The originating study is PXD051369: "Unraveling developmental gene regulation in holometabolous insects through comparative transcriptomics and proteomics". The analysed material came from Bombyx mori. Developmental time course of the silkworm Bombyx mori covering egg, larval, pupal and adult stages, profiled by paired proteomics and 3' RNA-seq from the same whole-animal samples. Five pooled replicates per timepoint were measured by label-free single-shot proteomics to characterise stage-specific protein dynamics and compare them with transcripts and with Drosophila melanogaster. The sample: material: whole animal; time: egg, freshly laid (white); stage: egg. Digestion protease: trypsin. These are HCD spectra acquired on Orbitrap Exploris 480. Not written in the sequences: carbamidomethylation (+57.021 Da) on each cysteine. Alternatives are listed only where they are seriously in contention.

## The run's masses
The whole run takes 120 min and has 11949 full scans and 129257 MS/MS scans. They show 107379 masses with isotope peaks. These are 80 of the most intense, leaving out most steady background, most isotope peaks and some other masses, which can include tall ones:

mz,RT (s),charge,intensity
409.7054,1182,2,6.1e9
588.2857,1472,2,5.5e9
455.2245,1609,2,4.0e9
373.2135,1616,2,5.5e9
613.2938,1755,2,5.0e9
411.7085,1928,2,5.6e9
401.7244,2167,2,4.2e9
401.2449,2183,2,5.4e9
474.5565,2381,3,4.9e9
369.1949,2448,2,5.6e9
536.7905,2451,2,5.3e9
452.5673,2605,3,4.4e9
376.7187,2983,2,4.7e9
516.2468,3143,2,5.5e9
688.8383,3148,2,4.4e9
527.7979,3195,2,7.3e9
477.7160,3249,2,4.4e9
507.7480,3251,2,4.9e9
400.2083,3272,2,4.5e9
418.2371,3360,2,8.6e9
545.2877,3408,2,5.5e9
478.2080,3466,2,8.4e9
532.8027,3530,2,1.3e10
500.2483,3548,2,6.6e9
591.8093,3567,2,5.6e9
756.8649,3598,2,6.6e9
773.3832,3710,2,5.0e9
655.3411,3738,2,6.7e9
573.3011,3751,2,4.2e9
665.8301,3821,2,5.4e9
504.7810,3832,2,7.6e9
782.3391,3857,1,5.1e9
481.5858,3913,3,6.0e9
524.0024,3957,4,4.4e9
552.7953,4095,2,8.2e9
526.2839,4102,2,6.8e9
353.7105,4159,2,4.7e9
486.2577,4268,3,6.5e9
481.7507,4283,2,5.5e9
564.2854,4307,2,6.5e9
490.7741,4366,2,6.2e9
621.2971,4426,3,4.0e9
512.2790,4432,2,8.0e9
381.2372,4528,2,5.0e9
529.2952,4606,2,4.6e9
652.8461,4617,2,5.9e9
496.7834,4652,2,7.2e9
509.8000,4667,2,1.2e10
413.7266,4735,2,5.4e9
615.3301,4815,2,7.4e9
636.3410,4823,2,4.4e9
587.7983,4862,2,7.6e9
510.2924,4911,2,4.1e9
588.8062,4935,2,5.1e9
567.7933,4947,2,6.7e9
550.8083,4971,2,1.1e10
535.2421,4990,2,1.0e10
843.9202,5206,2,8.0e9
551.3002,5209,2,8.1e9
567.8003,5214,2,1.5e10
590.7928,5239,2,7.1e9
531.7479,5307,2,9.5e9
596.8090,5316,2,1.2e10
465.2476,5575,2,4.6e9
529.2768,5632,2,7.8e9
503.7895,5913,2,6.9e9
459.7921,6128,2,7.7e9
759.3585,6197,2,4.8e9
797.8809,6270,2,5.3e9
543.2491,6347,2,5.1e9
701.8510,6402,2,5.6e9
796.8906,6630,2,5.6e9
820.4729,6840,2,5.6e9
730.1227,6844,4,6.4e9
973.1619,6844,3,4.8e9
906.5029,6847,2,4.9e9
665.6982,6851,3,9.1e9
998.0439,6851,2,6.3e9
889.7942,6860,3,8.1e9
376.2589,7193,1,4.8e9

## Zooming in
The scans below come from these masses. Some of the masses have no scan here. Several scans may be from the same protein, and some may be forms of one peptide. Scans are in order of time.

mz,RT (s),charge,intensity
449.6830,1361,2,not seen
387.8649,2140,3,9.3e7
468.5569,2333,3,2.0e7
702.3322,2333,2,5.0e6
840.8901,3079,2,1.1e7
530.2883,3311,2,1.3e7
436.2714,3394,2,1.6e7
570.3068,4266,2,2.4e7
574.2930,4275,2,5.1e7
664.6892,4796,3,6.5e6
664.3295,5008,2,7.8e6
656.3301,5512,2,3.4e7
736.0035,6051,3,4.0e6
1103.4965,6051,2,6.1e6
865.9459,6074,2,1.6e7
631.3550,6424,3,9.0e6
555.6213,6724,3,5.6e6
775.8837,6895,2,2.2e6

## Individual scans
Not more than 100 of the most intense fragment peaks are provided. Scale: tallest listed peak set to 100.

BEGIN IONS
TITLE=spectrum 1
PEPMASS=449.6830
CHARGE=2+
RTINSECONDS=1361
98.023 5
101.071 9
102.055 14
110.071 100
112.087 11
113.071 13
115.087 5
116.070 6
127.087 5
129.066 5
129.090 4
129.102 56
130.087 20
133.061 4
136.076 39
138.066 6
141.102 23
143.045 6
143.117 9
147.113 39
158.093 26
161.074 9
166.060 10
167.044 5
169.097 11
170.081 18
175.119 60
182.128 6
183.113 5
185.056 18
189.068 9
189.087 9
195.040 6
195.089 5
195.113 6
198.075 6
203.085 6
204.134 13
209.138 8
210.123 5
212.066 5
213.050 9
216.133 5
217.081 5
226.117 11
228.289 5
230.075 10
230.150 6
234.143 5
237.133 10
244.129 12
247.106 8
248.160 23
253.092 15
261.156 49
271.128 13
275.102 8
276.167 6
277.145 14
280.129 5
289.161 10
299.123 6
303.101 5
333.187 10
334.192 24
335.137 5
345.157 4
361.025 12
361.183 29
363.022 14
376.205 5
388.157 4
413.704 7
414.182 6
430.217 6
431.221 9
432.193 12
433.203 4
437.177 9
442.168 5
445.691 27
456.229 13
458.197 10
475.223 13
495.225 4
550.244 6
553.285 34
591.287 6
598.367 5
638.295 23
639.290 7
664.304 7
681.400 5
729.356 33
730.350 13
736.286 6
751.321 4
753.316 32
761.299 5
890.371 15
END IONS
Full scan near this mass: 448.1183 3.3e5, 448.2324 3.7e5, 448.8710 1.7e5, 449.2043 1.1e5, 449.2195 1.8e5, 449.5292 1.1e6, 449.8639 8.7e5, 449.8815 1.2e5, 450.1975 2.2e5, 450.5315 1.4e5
Suggested sequence: M(ox)CCGLGGK
Match probability: 0.90
From: TOG domain-containing protein (A0A8R2M1S6)
Peak assignments: y_1 = 147.113, y_2 = 204.134, y_3 = 261.156, y_5 2+ = 216.133, y_6 = 591.287, y_7 = 751.321, y_1-H2O = 129.102, y_1-NH3 = 130.087, y_3-NH3 = 244.129
Looks chimeric with: DNQVHDYNGER (3+), giving y_1 = 175.119, b_2 = 230.075, y_3 = 361.183, y_4 = 475.223, y_6 = 753.316, y_7 = 890.371

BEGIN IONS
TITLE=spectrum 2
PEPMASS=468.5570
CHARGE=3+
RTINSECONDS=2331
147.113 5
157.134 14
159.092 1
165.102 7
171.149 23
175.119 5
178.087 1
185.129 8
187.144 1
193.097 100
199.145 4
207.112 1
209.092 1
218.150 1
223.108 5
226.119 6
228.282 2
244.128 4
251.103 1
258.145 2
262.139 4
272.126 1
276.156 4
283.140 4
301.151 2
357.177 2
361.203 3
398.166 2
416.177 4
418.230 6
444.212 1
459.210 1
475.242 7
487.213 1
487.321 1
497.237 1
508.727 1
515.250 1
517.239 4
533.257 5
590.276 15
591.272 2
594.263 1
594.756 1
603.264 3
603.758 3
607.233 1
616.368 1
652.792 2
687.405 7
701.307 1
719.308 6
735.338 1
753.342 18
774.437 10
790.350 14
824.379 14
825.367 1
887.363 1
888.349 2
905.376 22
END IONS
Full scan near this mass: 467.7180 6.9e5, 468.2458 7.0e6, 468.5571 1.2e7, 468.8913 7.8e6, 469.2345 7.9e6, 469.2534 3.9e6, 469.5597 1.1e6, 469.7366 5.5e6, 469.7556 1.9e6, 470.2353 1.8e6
Suggested sequence: VVGDKDAEDNWR
Match probability: 0.99
From: TOG domain-containing protein (A0A8R2M1S6)
Peak assignments: y_1 = 175.119, y_2 = 361.203, y_3 = 475.242, y_5 = 719.308, y_6 = 790.350, y_7 = 905.376, y_8 2+ = 517.239, y_10 2+ = 603.264, y_11 2+ = 652.792, b_2 = 199.145, y_5-H2O = 701.307, y_7-H2O = 887.363, y_7-NH3 = 888.349, y_8-NH3 2+ = 508.727, y_10-H2O 2+ = 594.263, y_10-NH3 2+ = 594.756, a_2 = 171.149, int VGD = 272.126, int GDK = 301.151, int GDKD = 416.177, int KDAE = 444.212, imm(W) = 159.092
Looks chimeric with: IAYGDGVDK (2+), giving y_1 = 147.113, b_2 = 185.129, y_2 = 262.139, y_4 = 418.230, y_5 = 533.257, y_6 = 590.276, y_7 = 753.342, y_8 = 824.379

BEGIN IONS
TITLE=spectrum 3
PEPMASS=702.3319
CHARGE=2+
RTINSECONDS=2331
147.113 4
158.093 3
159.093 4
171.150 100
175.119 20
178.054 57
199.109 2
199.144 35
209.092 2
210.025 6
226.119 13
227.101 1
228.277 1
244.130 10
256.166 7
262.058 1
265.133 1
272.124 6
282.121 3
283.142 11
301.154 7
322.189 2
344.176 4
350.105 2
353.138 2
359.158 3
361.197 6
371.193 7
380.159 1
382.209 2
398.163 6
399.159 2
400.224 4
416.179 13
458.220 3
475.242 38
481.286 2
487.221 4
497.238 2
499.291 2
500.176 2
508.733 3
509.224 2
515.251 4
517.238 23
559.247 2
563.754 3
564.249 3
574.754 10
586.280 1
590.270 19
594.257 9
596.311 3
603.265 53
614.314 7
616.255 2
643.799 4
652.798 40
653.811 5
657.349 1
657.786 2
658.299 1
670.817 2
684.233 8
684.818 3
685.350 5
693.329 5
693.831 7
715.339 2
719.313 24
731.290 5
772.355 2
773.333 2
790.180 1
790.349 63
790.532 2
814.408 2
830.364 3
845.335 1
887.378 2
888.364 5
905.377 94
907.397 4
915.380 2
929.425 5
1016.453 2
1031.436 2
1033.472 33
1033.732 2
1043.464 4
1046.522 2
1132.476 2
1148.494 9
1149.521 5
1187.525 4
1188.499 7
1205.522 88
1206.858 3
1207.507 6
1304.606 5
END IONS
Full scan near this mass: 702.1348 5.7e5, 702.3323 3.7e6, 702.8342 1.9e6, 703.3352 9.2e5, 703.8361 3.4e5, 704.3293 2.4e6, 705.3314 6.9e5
Same neutral mass as scan 2, in a different charge state and at about the same time. Shared peaks include scan 2's y_2, y_3, y_5, y_6, y_7, y_8 2+, y_10 2+ and y_11 2+.
Suggested sequence: VVGDKDAEDNWR
Match probability: 0.99
From: TOG domain-containing protein (A0A8R2M1S6)
Peak assignments: y_1 = 175.119, y_2 = 361.197, y_3 = 475.242, y_4 = 590.270, y_5 = 719.313, y_6 = 790.349, y_7 = 905.377, y_8 = 1033.472, y_8 2+ = 517.238, y_9 = 1148.494, y_9 2+ = 574.754, y_10 = 1205.522, y_10 2+ = 603.265, y_11 2+ = 652.798, b_2 = 199.144, b_3 = 256.166, b_4 = 371.193, b_5 = 499.291, b_6 = 614.314, b_7 = 685.350, b_9 = 929.425, b_10 = 1043.464, y_1-NH3 = 158.093, y_2-NH3 = 344.176, y_3-NH3 = 458.220, y_8-NH3 = 1016.453, y_10-NH3 = 1188.499, y_10-H2O 2+ = 594.257, y_11-H2O 2+ = 643.799, b_6-H2O = 596.311, a_2 = 171.150, parent-H2O 2+ = 693.329, int DK = 244.130, int VGD = 272.124, int GDK = 301.154, int DKD = 359.158, int GDKD = 416.179, imm(W) = 159.093, parent-H2O 2+ M+1 = 693.831

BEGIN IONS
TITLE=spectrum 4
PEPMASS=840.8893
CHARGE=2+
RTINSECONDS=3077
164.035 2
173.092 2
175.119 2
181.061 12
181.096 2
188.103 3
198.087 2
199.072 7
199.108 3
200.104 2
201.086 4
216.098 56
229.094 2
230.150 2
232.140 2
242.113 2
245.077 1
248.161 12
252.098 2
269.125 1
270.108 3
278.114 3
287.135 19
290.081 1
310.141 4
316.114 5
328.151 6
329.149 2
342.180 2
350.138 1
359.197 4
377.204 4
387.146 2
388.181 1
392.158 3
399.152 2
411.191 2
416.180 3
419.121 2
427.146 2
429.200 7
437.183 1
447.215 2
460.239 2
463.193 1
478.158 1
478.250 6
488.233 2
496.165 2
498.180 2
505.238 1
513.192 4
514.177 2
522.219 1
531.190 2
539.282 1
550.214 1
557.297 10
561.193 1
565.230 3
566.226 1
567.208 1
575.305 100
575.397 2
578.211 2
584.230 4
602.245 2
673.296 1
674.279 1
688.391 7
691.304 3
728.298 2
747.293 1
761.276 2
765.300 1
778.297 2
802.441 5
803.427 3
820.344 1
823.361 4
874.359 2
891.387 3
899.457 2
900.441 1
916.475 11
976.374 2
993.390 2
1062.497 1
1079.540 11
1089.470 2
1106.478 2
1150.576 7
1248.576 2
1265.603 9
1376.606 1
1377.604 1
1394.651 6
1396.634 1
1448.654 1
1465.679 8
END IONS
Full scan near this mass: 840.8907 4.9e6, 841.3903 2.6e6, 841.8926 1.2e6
Suggested sequence: SQAEDAYNNIPTETK
Match probability: 0.99
From: TOG domain-containing protein (A0A8R2M1S6)
Peak assignments: y_2 = 248.161, y_3 = 377.204, y_4 = 478.250, y_5 = 575.305, y_6 = 688.391, y_8 = 916.475, y_9 = 1079.540, y_10 = 1150.576, y_11 = 1265.603, y_12 = 1394.651, y_13 = 1465.679, b_2 = 216.098, b_3 = 287.135, b_4 = 416.180, b_6 = 602.245, b_7 = 765.300, b_9 = 993.390, b_10 = 1106.478, y_2-H2O = 230.150, y_3-H2O = 359.197, y_4-H2O = 460.239, y_5-H2O = 557.297, y_8-NH3 = 899.457, y_11-NH3 = 1248.576, y_13-NH3 = 1448.654, b_2-H2O = 198.087, b_2-NH3 = 199.072, b_3-H2O = 269.125, b_3-NH3 = 270.108, b_4-NH3 = 399.152, b_5-H2O = 513.192, b_5-NH3 = 514.177, b_6-H2O = 584.230, b_7-H2O = 747.293, b_9-NH3 = 976.374, a_2 = 188.103, a_4 = 388.181, int AE-CO = 173.092, int PT-H2O = 181.096, int PT = 199.108, int QA = 200.104, int AE = 201.086, int NN = 229.094, int ED = 245.077, int YN = 278.114, int PTE-H2O = 310.141, int AED = 316.114, int PTE = 328.151, int QAE = 329.149, int NNI = 342.180, int DAY = 350.138, int YNN = 392.158, int PTET = 429.200, int AYNN = 463.193, int YNNI = 505.238

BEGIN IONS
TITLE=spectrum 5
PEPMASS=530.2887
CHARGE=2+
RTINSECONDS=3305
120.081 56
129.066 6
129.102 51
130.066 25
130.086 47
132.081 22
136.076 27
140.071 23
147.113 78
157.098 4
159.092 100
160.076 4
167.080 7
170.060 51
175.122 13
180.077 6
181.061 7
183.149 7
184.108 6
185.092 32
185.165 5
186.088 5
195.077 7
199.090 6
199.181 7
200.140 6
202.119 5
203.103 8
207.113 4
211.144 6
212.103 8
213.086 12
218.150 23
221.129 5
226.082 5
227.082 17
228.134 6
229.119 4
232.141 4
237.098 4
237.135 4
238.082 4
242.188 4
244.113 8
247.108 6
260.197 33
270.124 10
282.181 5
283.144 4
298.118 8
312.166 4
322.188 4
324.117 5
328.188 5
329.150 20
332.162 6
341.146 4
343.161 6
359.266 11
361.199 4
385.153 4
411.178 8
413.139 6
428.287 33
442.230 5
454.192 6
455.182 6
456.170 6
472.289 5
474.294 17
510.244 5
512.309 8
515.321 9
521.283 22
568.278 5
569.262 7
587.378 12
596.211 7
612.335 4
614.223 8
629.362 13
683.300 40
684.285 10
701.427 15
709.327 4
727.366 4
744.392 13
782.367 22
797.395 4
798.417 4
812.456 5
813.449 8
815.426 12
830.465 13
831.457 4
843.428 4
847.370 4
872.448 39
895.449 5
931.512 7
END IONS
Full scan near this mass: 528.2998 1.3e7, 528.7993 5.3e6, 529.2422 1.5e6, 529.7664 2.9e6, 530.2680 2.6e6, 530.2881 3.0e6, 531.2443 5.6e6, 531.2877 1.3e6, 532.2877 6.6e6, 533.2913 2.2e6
Suggested sequence: QTENLDVIK
Match probability: 0.99
From: TOG domain-containing protein (A0A8R2M1S6)
Peak assignments: y_1 = 147.113, y_2 = 260.197, y_3 = 359.266, y_4 = 474.294, y_5 = 587.378, y_6 = 701.427, y_7 = 830.465, y_8 = 931.512, y_1-H2O = 129.102, y_1-NH3 = 130.086, y_2-H2O = 242.188, y_7-H2O = 812.456, b_2-H2O = 212.103, b_2-NH3 = 213.086, b_3-H2O = 341.146, b_4-NH3 = 456.170, b_5-H2O = 568.278, b_5-NH3 = 569.262, b_6-H2O = 683.300, b_6-NH3 = 684.285, b_7-H2O = 782.367, b_8-H2O = 895.449, a_2 = 202.119, parent-H2O 2+ = 521.283, int LDV = 328.188, int NLD = 343.161, int NLDV = 442.230
Looks chimeric with: WGADNSPLAK (2+), giving y_2 = 218.150, y_4 = 428.287, y_5 = 515.321, y_6 = 629.362, y_7 = 744.392, y_8 = 815.426, y_9 = 872.448

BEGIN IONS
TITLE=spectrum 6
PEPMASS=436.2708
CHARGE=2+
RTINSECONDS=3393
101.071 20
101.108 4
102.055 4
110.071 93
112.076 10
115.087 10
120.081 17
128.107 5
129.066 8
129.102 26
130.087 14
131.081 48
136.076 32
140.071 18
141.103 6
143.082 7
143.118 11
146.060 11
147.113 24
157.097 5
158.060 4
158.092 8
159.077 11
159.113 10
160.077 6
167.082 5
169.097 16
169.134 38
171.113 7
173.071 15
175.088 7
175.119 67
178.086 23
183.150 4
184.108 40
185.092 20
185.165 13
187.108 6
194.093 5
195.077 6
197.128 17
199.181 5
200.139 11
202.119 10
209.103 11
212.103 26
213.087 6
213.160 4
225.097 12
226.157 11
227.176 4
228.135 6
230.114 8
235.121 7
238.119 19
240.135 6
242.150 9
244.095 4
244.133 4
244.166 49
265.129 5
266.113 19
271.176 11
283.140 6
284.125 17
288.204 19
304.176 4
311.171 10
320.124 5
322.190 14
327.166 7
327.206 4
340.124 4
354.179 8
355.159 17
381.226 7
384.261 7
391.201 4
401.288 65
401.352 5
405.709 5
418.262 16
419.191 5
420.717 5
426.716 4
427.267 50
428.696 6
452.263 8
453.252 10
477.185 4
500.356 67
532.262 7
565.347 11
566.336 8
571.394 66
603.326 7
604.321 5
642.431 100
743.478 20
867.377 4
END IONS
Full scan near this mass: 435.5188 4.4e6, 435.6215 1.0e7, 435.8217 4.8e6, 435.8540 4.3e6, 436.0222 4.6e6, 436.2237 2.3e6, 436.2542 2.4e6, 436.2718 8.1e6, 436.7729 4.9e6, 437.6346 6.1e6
Suggested sequence: QTAAVLLR
Match probability: 0.99
From: TOG domain-containing protein (A0A8R2M1S6)
Peak assignments: y_1 = 175.119, y_2 = 288.204, y_3 = 401.288, y_4 = 500.356, y_5 = 571.394, y_6 = 642.431, y_7 = 743.478, b_2 = 230.114, y_1-NH3 = 158.092, y_2-NH3 = 271.176, y_3-NH3 = 384.261, b_2-H2O = 212.103, b_2-NH3 = 213.087, b_3-H2O = 283.140, b_3-NH3 = 284.125, b_4-H2O = 354.179, b_4-NH3 = 355.159, b_6-H2O = 566.336, a_1 = 101.071, a_2 = 202.119, parent-H2O 2+ = 427.267, int AAV = 242.150

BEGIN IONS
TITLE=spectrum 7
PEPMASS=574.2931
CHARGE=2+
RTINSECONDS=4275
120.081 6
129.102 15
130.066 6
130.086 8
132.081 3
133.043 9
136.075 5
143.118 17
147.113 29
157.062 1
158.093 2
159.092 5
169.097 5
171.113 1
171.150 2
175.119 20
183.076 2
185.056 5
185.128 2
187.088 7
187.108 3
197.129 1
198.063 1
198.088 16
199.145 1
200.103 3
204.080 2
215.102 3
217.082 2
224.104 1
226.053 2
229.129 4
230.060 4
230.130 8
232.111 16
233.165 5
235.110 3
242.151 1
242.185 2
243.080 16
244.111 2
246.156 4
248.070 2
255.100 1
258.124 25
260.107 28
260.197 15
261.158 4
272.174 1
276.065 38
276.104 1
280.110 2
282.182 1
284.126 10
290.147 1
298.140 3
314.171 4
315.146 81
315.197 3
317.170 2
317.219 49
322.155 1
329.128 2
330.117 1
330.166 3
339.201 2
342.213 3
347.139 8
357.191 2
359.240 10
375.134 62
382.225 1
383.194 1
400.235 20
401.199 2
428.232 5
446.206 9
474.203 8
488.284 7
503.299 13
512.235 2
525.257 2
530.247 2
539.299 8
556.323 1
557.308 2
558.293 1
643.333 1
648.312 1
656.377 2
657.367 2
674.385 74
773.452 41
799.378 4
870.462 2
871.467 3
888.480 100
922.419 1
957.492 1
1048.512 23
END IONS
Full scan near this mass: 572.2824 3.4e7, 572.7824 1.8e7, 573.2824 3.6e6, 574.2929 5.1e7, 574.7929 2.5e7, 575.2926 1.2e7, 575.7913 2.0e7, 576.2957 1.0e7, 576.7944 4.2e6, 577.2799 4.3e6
Suggested sequence: VCDVVSELAR
Match probability: 0.99
From: TOG domain-containing protein (A0A8R2M1S6)
Peak assignments: y_1 = 175.119, y_2 = 246.156, y_3 = 359.240, y_4 = 488.284, y_6 = 674.385, y_7 = 773.452, y_8 = 888.480, y_9 = 1048.512, b_2 = 260.107, b_3 = 375.134, b_4 = 474.203, y_1-NH3 = 158.093, y_2-NH3 = 229.129, y_3-NH3 = 342.213, y_5-H2O = 557.308, y_5-NH3 = 558.293, y_6-H2O = 656.377, y_8-H2O = 870.462, a_2 = 232.111, a_3 = 347.139, a_4 = 446.206, int VS-H2O = 169.097, int VV-CO = 171.150, int LA = 185.128, int VS = 187.108, int VV = 199.145, int DV = 215.102, int SE = 217.082, int CD-CO = 248.070, int CD = 276.065, int DVV = 314.171, int SEL = 330.166, imm(C(cam)) = 133.043

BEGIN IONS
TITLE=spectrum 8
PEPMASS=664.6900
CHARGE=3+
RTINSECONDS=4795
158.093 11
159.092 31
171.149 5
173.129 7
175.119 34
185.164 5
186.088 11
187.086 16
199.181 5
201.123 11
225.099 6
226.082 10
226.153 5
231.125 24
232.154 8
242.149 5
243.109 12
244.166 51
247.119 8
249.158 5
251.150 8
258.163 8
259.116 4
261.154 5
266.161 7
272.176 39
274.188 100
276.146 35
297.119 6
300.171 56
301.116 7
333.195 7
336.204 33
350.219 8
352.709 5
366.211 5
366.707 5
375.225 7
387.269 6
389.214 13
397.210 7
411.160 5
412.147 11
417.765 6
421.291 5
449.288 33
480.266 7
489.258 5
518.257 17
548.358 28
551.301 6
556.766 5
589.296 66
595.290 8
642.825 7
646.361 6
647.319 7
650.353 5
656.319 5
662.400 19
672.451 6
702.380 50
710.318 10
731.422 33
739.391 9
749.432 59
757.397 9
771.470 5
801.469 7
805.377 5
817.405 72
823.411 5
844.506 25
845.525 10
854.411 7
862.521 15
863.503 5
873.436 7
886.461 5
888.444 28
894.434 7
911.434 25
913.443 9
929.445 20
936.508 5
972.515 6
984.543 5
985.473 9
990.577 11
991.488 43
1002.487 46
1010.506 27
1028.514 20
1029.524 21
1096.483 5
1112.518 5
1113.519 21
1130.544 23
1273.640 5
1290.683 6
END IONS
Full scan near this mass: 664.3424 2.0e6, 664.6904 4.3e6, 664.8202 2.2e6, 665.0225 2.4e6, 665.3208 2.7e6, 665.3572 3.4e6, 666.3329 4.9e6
Suggested sequence: VVHLVNSIQNADIAEDVR
Match probability: 0.99
From: TOG domain-containing protein (A0A8R2M1S6)
Peak assignments: y_1 = 175.119, y_2 = 274.188, y_3 = 389.214, y_4 = 518.257, y_5 = 589.296, y_6 = 702.380, y_7 = 817.405, y_8 = 888.444, y_9 = 1002.487, y_10 = 1130.544, b_3 = 336.204, b_4 = 449.288, b_5 = 548.358, b_6 = 662.400, b_7 = 749.432, b_8 = 862.521, b_9 = 990.577, b_12 = 1290.683, y_1-NH3 = 158.093, y_10-NH3 = 1113.519, y_10-H2O 2+ = 556.766, b_7-H2O = 731.422, b_7-H2O 2+ = 366.211, b_7-NH3 2+ = 366.707, b_8-H2O = 844.506, a_2 = 171.149, a_4 = 421.291, int SI-CO = 173.129, int NA = 186.088, int SI = 201.123, int IQ = 242.149, int QN = 243.109, int HL = 251.150, int NAD = 301.116, int VHL = 350.219

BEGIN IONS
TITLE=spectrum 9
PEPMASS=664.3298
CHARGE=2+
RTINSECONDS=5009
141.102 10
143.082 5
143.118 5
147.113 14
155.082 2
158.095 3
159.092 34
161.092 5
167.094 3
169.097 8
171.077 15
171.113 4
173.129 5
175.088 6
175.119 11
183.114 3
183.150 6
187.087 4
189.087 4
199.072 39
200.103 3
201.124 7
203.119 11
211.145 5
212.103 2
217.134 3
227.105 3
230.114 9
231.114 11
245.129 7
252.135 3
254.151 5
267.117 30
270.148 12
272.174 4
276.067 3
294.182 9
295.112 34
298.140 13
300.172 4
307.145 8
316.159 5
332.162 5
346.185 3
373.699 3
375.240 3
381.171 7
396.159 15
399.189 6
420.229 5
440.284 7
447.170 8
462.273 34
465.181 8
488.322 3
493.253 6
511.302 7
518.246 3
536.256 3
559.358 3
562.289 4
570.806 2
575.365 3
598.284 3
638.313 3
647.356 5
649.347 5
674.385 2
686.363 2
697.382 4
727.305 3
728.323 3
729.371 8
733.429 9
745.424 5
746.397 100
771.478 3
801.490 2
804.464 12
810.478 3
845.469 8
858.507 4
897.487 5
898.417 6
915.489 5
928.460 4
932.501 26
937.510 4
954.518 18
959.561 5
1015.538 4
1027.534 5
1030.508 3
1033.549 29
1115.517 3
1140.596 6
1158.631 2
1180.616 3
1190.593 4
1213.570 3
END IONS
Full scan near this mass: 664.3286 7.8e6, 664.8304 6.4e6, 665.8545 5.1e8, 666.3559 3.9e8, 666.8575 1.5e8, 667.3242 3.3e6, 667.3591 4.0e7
Suggested sequence: M(ox)FTSVPGVFGNR
Match probability: 0.99
From: TOG domain-containing protein (A0A8R2M1S6)
Peak assignments: y_1 = 175.119, y_3 = 346.185, y_4 = 493.253, y_6 = 649.347, y_7 = 746.397, y_7 2+ = 373.699, y_8 = 845.469, y_9 = 932.501, y_10 = 1033.549, y_11 = 1180.616, b_2 = 295.112, b_3 = 396.159, y_1-NH3 = 158.095, y_7-NH3 = 729.371, y_10-H2O = 1015.538, b_2-CH4SO = 231.114, b_3-CH4SO = 332.162, b_4-H2O = 465.181, a_2 = 267.117, int VPG = 254.151

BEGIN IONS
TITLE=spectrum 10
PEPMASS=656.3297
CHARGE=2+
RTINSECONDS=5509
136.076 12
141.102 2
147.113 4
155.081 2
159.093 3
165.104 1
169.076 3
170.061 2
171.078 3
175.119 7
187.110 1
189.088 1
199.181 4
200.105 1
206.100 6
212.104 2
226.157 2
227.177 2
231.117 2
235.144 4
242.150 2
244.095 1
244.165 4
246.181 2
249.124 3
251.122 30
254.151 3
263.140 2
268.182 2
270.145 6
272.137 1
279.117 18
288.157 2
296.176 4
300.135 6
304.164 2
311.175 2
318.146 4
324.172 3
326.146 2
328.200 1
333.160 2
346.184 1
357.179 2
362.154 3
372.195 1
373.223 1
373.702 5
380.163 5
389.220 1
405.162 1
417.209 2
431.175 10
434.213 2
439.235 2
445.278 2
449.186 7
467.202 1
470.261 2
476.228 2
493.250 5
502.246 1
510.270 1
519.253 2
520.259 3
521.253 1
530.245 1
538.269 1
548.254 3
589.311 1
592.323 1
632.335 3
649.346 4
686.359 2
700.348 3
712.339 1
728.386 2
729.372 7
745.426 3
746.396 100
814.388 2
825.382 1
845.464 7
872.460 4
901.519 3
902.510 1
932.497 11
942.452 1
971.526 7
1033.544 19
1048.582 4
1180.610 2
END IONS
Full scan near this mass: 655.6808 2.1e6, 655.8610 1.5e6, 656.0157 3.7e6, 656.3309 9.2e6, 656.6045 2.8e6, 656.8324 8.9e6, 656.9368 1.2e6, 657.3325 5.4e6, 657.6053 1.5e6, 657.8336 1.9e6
Against scan 9, this peptide measures about 16.00 Da lighter. Shared peaks include that scan's y_4, y_6, y_7, y_7 2+, y_8, y_9, y_10 and y_11. Moved by the same mass: scan 9's b_2 to 279.117, b_3 to 380.163.
Suggested sequence: MFTSVPGVFGNR
Match probability: 0.99
From: TOG domain-containing protein (A0A8R2M1S6)
Peak assignments: y_1 = 175.119, y_3 = 346.184, y_4 = 493.250, y_5 = 592.323, y_6 = 649.346, y_7 = 746.396, y_7 2+ = 373.702, y_8 = 845.464, y_9 = 932.497, y_10 = 1033.544, y_11 = 1180.610, b_2 = 279.117, b_3 = 380.163, b_4 = 467.202, y_2-NH3 = 272.137, y_4-NH3 = 476.228, y_7-NH3 = 729.372, b_3-H2O = 362.154, b_4-H2O = 449.186, b_5-H2O = 548.254, a_2 = 251.122, int PG = 155.081, int TS-H2O = 171.078, int SV = 187.110, int TS = 189.088, int FT = 249.124, int VPG = 254.151, int TSV-H2O = 270.145, int TSV = 288.157, int GVF = 304.164
Looks chimeric with: ILQDIAQQLQNPNNMPK (3+), giving y_1 = 147.113, b_2 = 227.177, y_2 = 244.165, b_4 = 470.261, y_6 = 700.348, y_7 = 814.388, y_8 = 942.452

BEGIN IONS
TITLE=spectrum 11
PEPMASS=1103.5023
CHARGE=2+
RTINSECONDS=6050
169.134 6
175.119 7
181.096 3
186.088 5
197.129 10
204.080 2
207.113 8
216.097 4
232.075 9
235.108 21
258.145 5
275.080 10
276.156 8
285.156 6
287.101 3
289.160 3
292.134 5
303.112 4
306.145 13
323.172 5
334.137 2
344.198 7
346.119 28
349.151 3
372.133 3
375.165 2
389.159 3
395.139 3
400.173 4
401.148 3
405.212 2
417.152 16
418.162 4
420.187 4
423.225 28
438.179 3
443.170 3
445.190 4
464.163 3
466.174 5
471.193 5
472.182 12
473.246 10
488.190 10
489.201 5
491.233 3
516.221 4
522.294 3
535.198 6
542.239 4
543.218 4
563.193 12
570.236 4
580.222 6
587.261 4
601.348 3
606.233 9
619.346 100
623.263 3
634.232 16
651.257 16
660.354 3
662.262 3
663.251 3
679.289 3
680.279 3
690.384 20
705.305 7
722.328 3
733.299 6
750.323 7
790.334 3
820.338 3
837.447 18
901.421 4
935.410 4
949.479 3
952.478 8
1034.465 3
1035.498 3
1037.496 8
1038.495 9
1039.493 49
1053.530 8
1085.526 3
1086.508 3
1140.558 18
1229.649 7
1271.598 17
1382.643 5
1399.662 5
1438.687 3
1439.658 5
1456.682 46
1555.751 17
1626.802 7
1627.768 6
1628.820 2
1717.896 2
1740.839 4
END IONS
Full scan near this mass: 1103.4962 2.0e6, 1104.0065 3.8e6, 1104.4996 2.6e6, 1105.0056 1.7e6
Suggested sequence: YAACNAVGQMSTDFAPVFEK
Match probability: 0.99
From: TOG domain-containing protein (A0A8R2M1S6)
Peak assignments: y_2 = 276.156, y_3 = 423.225, y_4 = 522.294, y_5 = 619.346, y_6 = 690.384, y_7 = 837.447, y_8 = 952.478, y_9 = 1053.530, y_10 = 1140.558, y_11 = 1271.598, y_12 = 1399.662, y_13 = 1456.682, y_14 = 1555.751, y_15 = 1626.802, y_16 = 1740.839, b_2 = 235.108, b_3 = 306.145, b_4 = 466.174, b_5 = 580.222, b_6 = 651.257, b_7 = 750.323, b_9 = 935.410, y_2-H2O = 258.145, y_3-H2O = 405.212, y_12-NH3 = 1382.643, y_13-H2O = 1438.687, y_13-NH3 = 1439.658, b_5-NH3 = 563.193, b_6-NH3 = 634.232, b_7-NH3 = 733.299, a_2 = 207.113, a_4 = 438.179, a_6 = 623.263, a_7 = 722.328, int PV-CO = 169.134, int NA = 186.088, int PV = 197.129, int AC-CO = 204.080, int AC = 232.075, int CN = 275.080, int NAV = 285.156, int AAC = 303.112, int PVF = 344.198, int ACN = 346.119, int CNAV = 445.190

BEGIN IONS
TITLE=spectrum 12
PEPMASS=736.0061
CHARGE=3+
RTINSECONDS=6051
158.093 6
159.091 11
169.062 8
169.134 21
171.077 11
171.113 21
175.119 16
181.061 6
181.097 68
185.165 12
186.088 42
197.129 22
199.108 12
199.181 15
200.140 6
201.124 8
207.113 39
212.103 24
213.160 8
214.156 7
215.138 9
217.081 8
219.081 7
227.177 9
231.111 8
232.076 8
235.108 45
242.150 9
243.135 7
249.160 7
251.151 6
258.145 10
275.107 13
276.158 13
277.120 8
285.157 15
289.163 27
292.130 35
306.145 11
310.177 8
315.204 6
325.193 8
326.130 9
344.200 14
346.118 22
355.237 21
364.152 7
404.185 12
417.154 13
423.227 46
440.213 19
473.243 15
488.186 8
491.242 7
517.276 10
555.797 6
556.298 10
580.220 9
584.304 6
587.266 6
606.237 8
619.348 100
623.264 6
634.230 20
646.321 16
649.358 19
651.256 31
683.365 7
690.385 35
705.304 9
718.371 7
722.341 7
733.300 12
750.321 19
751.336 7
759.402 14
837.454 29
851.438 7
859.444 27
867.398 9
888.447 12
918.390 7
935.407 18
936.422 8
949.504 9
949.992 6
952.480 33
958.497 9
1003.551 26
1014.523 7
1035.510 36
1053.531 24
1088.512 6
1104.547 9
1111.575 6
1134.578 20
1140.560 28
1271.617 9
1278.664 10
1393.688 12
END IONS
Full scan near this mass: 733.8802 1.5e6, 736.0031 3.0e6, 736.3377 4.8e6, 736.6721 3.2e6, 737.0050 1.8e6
Same neutral mass as scan 11, in a different charge state and at about the same time. The peaks in common include that scan's y_2, y_3, y_5, y_6, y_7, y_8, y_9 and y_10.
Suggested sequence: YAACNAVGQMSTDFAPVFEK
Match probability: 0.99
From: TOG domain-containing protein (A0A8R2M1S6)
Peak assignments: y_2 = 276.158, y_3 = 423.227, y_5 = 619.348, y_5 2+ = 310.177, y_6 = 690.385, y_7 = 837.454, y_8 = 952.480, y_9 = 1053.531, y_10 = 1140.560, b_2 = 235.108, b_3 = 306.145, b_5 = 580.220, b_6 = 651.256, b_7 = 750.321, b_9 = 935.407, y_2-H2O = 258.145, y_9-H2O = 1035.510, b_6-NH3 = 634.230, b_7-NH3 = 733.300, a_2 = 207.113, a_6 = 623.264, int NAV = 285.157, int PVF = 344.200, int ACN = 346.118, int TDF = 364.152, int AACN = 417.154, int PVFE = 473.243

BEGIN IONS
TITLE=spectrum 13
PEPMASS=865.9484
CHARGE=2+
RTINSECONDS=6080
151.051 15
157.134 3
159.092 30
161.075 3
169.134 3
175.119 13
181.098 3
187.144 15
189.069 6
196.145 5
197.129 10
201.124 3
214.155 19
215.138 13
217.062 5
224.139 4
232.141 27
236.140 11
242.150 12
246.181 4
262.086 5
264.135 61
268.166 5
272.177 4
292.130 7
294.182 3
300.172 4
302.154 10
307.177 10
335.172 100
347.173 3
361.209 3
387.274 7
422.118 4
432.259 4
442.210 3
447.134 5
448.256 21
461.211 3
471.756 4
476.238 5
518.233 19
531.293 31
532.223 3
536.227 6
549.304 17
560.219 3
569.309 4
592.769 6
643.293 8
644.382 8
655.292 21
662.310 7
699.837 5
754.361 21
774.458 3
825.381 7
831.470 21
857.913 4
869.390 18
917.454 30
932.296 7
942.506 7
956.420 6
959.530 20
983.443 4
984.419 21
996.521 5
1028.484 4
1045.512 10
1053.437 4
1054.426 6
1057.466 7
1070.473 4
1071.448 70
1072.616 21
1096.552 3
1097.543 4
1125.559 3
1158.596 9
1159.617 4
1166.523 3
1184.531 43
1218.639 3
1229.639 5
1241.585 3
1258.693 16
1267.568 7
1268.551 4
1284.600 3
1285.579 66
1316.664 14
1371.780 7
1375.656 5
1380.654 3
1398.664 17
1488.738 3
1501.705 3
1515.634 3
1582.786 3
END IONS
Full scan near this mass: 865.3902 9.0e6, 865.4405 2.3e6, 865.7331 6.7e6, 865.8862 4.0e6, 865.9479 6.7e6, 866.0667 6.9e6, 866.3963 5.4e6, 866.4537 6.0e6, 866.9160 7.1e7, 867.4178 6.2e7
Suggested sequence: GMLISALQPNESMALR
Match probability: 0.90
From: TOG domain-containing protein (A0A8R2M1S6)
Peak assignments: y_1 = 175.119, y_8 = 917.454, y_9 = 1045.512, y_10 = 1158.596, y_11 = 1229.639, y_12 = 1316.664, b_2 = 189.069, b_3 = 302.154, y_9-NH3 = 1028.484, a_2 = 161.075
Looks chimeric with: ITDDDLTMYWDDVK (2+), giving b_2 = 215.138, y_2 = 246.181, y_3 = 361.209, y_4 = 476.238, b_5 = 560.219, y_6 = 825.381, y_7 = 956.420, y_8 = 1057.466, y_10 = 1285.579, y_12 = 1515.634

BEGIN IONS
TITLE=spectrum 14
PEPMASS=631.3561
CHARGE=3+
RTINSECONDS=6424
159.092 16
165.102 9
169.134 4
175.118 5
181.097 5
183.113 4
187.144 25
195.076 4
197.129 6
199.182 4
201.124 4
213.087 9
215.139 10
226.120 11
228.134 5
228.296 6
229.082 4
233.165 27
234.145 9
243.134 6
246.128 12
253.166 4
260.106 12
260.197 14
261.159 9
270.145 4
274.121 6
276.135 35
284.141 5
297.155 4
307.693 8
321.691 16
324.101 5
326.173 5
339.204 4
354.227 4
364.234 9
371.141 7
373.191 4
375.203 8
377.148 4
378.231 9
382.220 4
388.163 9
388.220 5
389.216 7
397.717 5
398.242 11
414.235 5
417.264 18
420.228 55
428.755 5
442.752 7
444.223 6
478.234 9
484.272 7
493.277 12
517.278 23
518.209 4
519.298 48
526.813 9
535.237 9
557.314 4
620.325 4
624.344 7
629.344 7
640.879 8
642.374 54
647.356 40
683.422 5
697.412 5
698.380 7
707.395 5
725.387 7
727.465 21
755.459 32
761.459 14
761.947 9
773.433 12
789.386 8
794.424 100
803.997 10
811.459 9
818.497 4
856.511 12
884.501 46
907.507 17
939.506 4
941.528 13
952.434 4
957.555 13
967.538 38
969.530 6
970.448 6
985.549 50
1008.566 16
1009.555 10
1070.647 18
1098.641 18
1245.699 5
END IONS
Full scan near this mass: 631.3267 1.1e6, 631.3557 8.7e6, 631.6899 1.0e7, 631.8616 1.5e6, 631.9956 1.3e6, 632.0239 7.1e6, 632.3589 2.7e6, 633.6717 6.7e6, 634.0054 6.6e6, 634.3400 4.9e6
Suggested sequence: FLRPQLETIFQVCIK
Match probability: 0.99
From: TOG domain-containing protein (A0A8R2M1S6)
Peak assignments: y_2 = 260.197, y_3 = 420.228, y_4 = 519.298, y_5 = 647.356, y_6 = 794.424, y_6 2+ = 397.717, y_7 = 907.507, y_8 = 1008.566, b_2 = 261.159, b_3 = 417.264, b_5 = 642.374, b_5 2+ = 321.691, b_6 = 755.459, b_6 2+ = 378.231, b_7 = 884.501, b_7 2+ = 442.752, b_8 = 985.549, b_8 2+ = 493.277, b_9 = 1098.641, b_10 = 1245.699, b_8-H2O = 967.538, b_8-H2O 2+ = 484.272, a_2 = 233.165, a_6 = 727.465, a_7 = 856.511, a_8 = 957.555, int TI-CO = 187.144, int TI-H2O = 197.129, int TI = 215.139, int PQ = 226.120, int QV = 228.134, int LE = 243.134, int CI-CO = 246.128, int VC = 260.106, int CI = 274.121, int FQ = 276.135, int PQL = 339.204, int VCI = 373.191, int FQV = 375.203, int RPQ = 382.220, int QVC = 388.163, int FQVC = 535.237

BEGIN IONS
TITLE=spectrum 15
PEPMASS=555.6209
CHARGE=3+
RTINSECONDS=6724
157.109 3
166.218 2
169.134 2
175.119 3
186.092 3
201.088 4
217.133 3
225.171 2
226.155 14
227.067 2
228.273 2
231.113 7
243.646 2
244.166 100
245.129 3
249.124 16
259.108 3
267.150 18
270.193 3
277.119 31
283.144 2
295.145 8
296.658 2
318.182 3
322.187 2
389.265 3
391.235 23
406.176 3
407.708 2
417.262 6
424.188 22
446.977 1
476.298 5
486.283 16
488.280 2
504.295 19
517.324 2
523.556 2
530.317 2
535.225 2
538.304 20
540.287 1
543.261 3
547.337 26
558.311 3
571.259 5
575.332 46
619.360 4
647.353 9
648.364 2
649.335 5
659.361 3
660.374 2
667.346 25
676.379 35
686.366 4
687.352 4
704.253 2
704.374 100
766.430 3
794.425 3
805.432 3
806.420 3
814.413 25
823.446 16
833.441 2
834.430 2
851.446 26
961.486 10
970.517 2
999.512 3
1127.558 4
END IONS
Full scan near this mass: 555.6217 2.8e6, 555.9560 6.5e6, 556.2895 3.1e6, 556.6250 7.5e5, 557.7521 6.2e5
Suggested sequence: RLFSAEFFEFFPK
Match probability: 0.99
From: TOG domain-containing protein (A0A8R2M1S6)
Peak assignments: y_2 = 244.166, y_3 = 391.235, y_4 = 538.304, y_5 = 667.346, y_6 = 814.413, y_6 2+ = 407.708, y_7 = 961.486, b_2 = 270.193, b_3 = 417.262, b_4 = 504.295, b_5 = 575.332, b_6 = 704.374, b_7 = 851.446, b_9 = 1127.558, y_2-H2O = 226.155, y_5-H2O = 649.335, b_4-H2O = 486.283, b_4-H2O 2+ = 243.646, b_5-NH3 = 558.311, b_6-H2O = 686.366, b_6-NH3 = 687.352, b_7-H2O = 833.441, a_3 = 389.265, a_4 = 476.298, a_5 = 547.337, a_6 = 676.379, a_7 = 823.446, int AE = 201.088, int FP-CO = 217.133, int FP = 245.129, int EF-CO = 249.124, int EF-H2O = 259.108, int FF-CO = 267.150, int EF = 277.119, int FF = 295.145, int EFF-H2O = 406.176, int EFF = 424.188, int FFEF = 571.259

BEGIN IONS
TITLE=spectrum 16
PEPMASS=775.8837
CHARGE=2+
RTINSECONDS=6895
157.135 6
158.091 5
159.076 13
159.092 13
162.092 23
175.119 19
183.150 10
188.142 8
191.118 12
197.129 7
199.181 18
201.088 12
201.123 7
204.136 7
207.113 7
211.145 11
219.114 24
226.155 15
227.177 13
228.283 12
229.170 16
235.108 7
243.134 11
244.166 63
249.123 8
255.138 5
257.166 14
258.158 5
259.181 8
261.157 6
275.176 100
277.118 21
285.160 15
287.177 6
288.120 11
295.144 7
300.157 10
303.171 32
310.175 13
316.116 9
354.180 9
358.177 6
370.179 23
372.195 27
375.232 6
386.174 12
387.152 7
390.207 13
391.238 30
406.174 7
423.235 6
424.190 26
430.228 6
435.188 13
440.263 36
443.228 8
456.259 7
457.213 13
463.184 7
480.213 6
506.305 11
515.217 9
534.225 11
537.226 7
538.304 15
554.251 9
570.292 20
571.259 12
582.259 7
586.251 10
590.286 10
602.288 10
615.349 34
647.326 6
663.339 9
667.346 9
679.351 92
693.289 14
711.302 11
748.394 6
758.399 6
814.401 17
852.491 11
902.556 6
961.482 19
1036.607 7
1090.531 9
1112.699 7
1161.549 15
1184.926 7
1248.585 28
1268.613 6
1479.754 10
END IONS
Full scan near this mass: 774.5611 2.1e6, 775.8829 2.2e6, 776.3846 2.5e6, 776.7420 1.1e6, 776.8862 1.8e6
Relative to scan 15, the neutral mass is about 114.09 Da lighter. Recurring here: scan 15's y_2, y_3, y_4, y_5, y_6 and y_7. Shifted by that mass: that scan's b_3 to 303.171 (b_2 here), b_4 to 390.207 (b_3 here), b_6 to 590.286 (b_5 here).
Suggested sequence: (ac)-LFSAEFFEFFPK
Match probability: 0.85
From: TOG domain-containing protein (A0A8R2M1S6)
Peak assignments: y_2 = 244.166, y_3 = 391.238, y_4 = 538.304, y_5 = 667.346, y_6 = 814.401, y_7 = 961.482, y_8 = 1090.531, y_9 = 1161.549, y_10 = 1248.585, b_2 = 303.171, b_3 = 390.207, b_5 = 590.286, y_2-H2O = 226.155, b_2-H2O = 285.160, b_3-H2O = 372.195, b_4-H2O = 443.228, a_2 = 275.176, int SAE = 288.120, int EFF-H2O = 406.174, int EFF = 424.190, int FSAE = 435.188, int FFEF = 571.259

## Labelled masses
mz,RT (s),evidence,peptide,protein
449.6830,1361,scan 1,M(ox)CCGLGGK,TOG domain-containing protein (A0A8R2M1S6)
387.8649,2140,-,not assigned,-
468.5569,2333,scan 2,VVGDKDAEDNWR,TOG domain-containing protein (A0A8R2M1S6)
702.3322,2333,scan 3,VVGDKDAEDNWR,TOG domain-containing protein (A0A8R2M1S6)
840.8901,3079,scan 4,SQAEDAYNNIPTETK,TOG domain-containing protein (A0A8R2M1S6)
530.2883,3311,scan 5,QTENLDVIK,TOG domain-containing protein (A0A8R2M1S6)
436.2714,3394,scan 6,QTAAVLLR,TOG domain-containing protein (A0A8R2M1S6)
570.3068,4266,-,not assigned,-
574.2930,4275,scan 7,VCDVVSELAR,TOG domain-containing protein (A0A8R2M1S6)
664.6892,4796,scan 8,VVHLVNSIQNADIAEDVR,TOG domain-containing protein (A0A8R2M1S6)
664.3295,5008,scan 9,M(ox)FTSVPGVFGNR,TOG domain-containing protein (A0A8R2M1S6)
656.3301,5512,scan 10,MFTSVPGVFGNR,TOG domain-containing protein (A0A8R2M1S6)
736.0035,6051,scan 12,YAACNAVGQMSTDFAPVFEK,TOG domain-containing protein (A0A8R2M1S6)
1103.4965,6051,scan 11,YAACNAVGQMSTDFAPVFEK,TOG domain-containing protein (A0A8R2M1S6)
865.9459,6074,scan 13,GMLISALQPNESMALR,TOG domain-containing protein (A0A8R2M1S6)
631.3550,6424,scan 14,FLRPQLETIFQVCIK,TOG domain-containing protein (A0A8R2M1S6)
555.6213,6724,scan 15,RLFSAEFFEFFPK,TOG domain-containing protein (A0A8R2M1S6)
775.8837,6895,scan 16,(ac)-LFSAEFFEFFPK,TOG domain-containing protein (A0A8R2M1S6)

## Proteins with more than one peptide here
- Scans 1, 2, 3, 4, 5, 6, 7, 8, 9, 10, 11, 12, 13, 14, 15 and 16: 13 peptides of TOG domain-containing protein (A0A8R2M1S6). These scans cover residues 24-77, 106-115, 151-187, 248-274, 345-352 and 416-435 of its 1094 residues.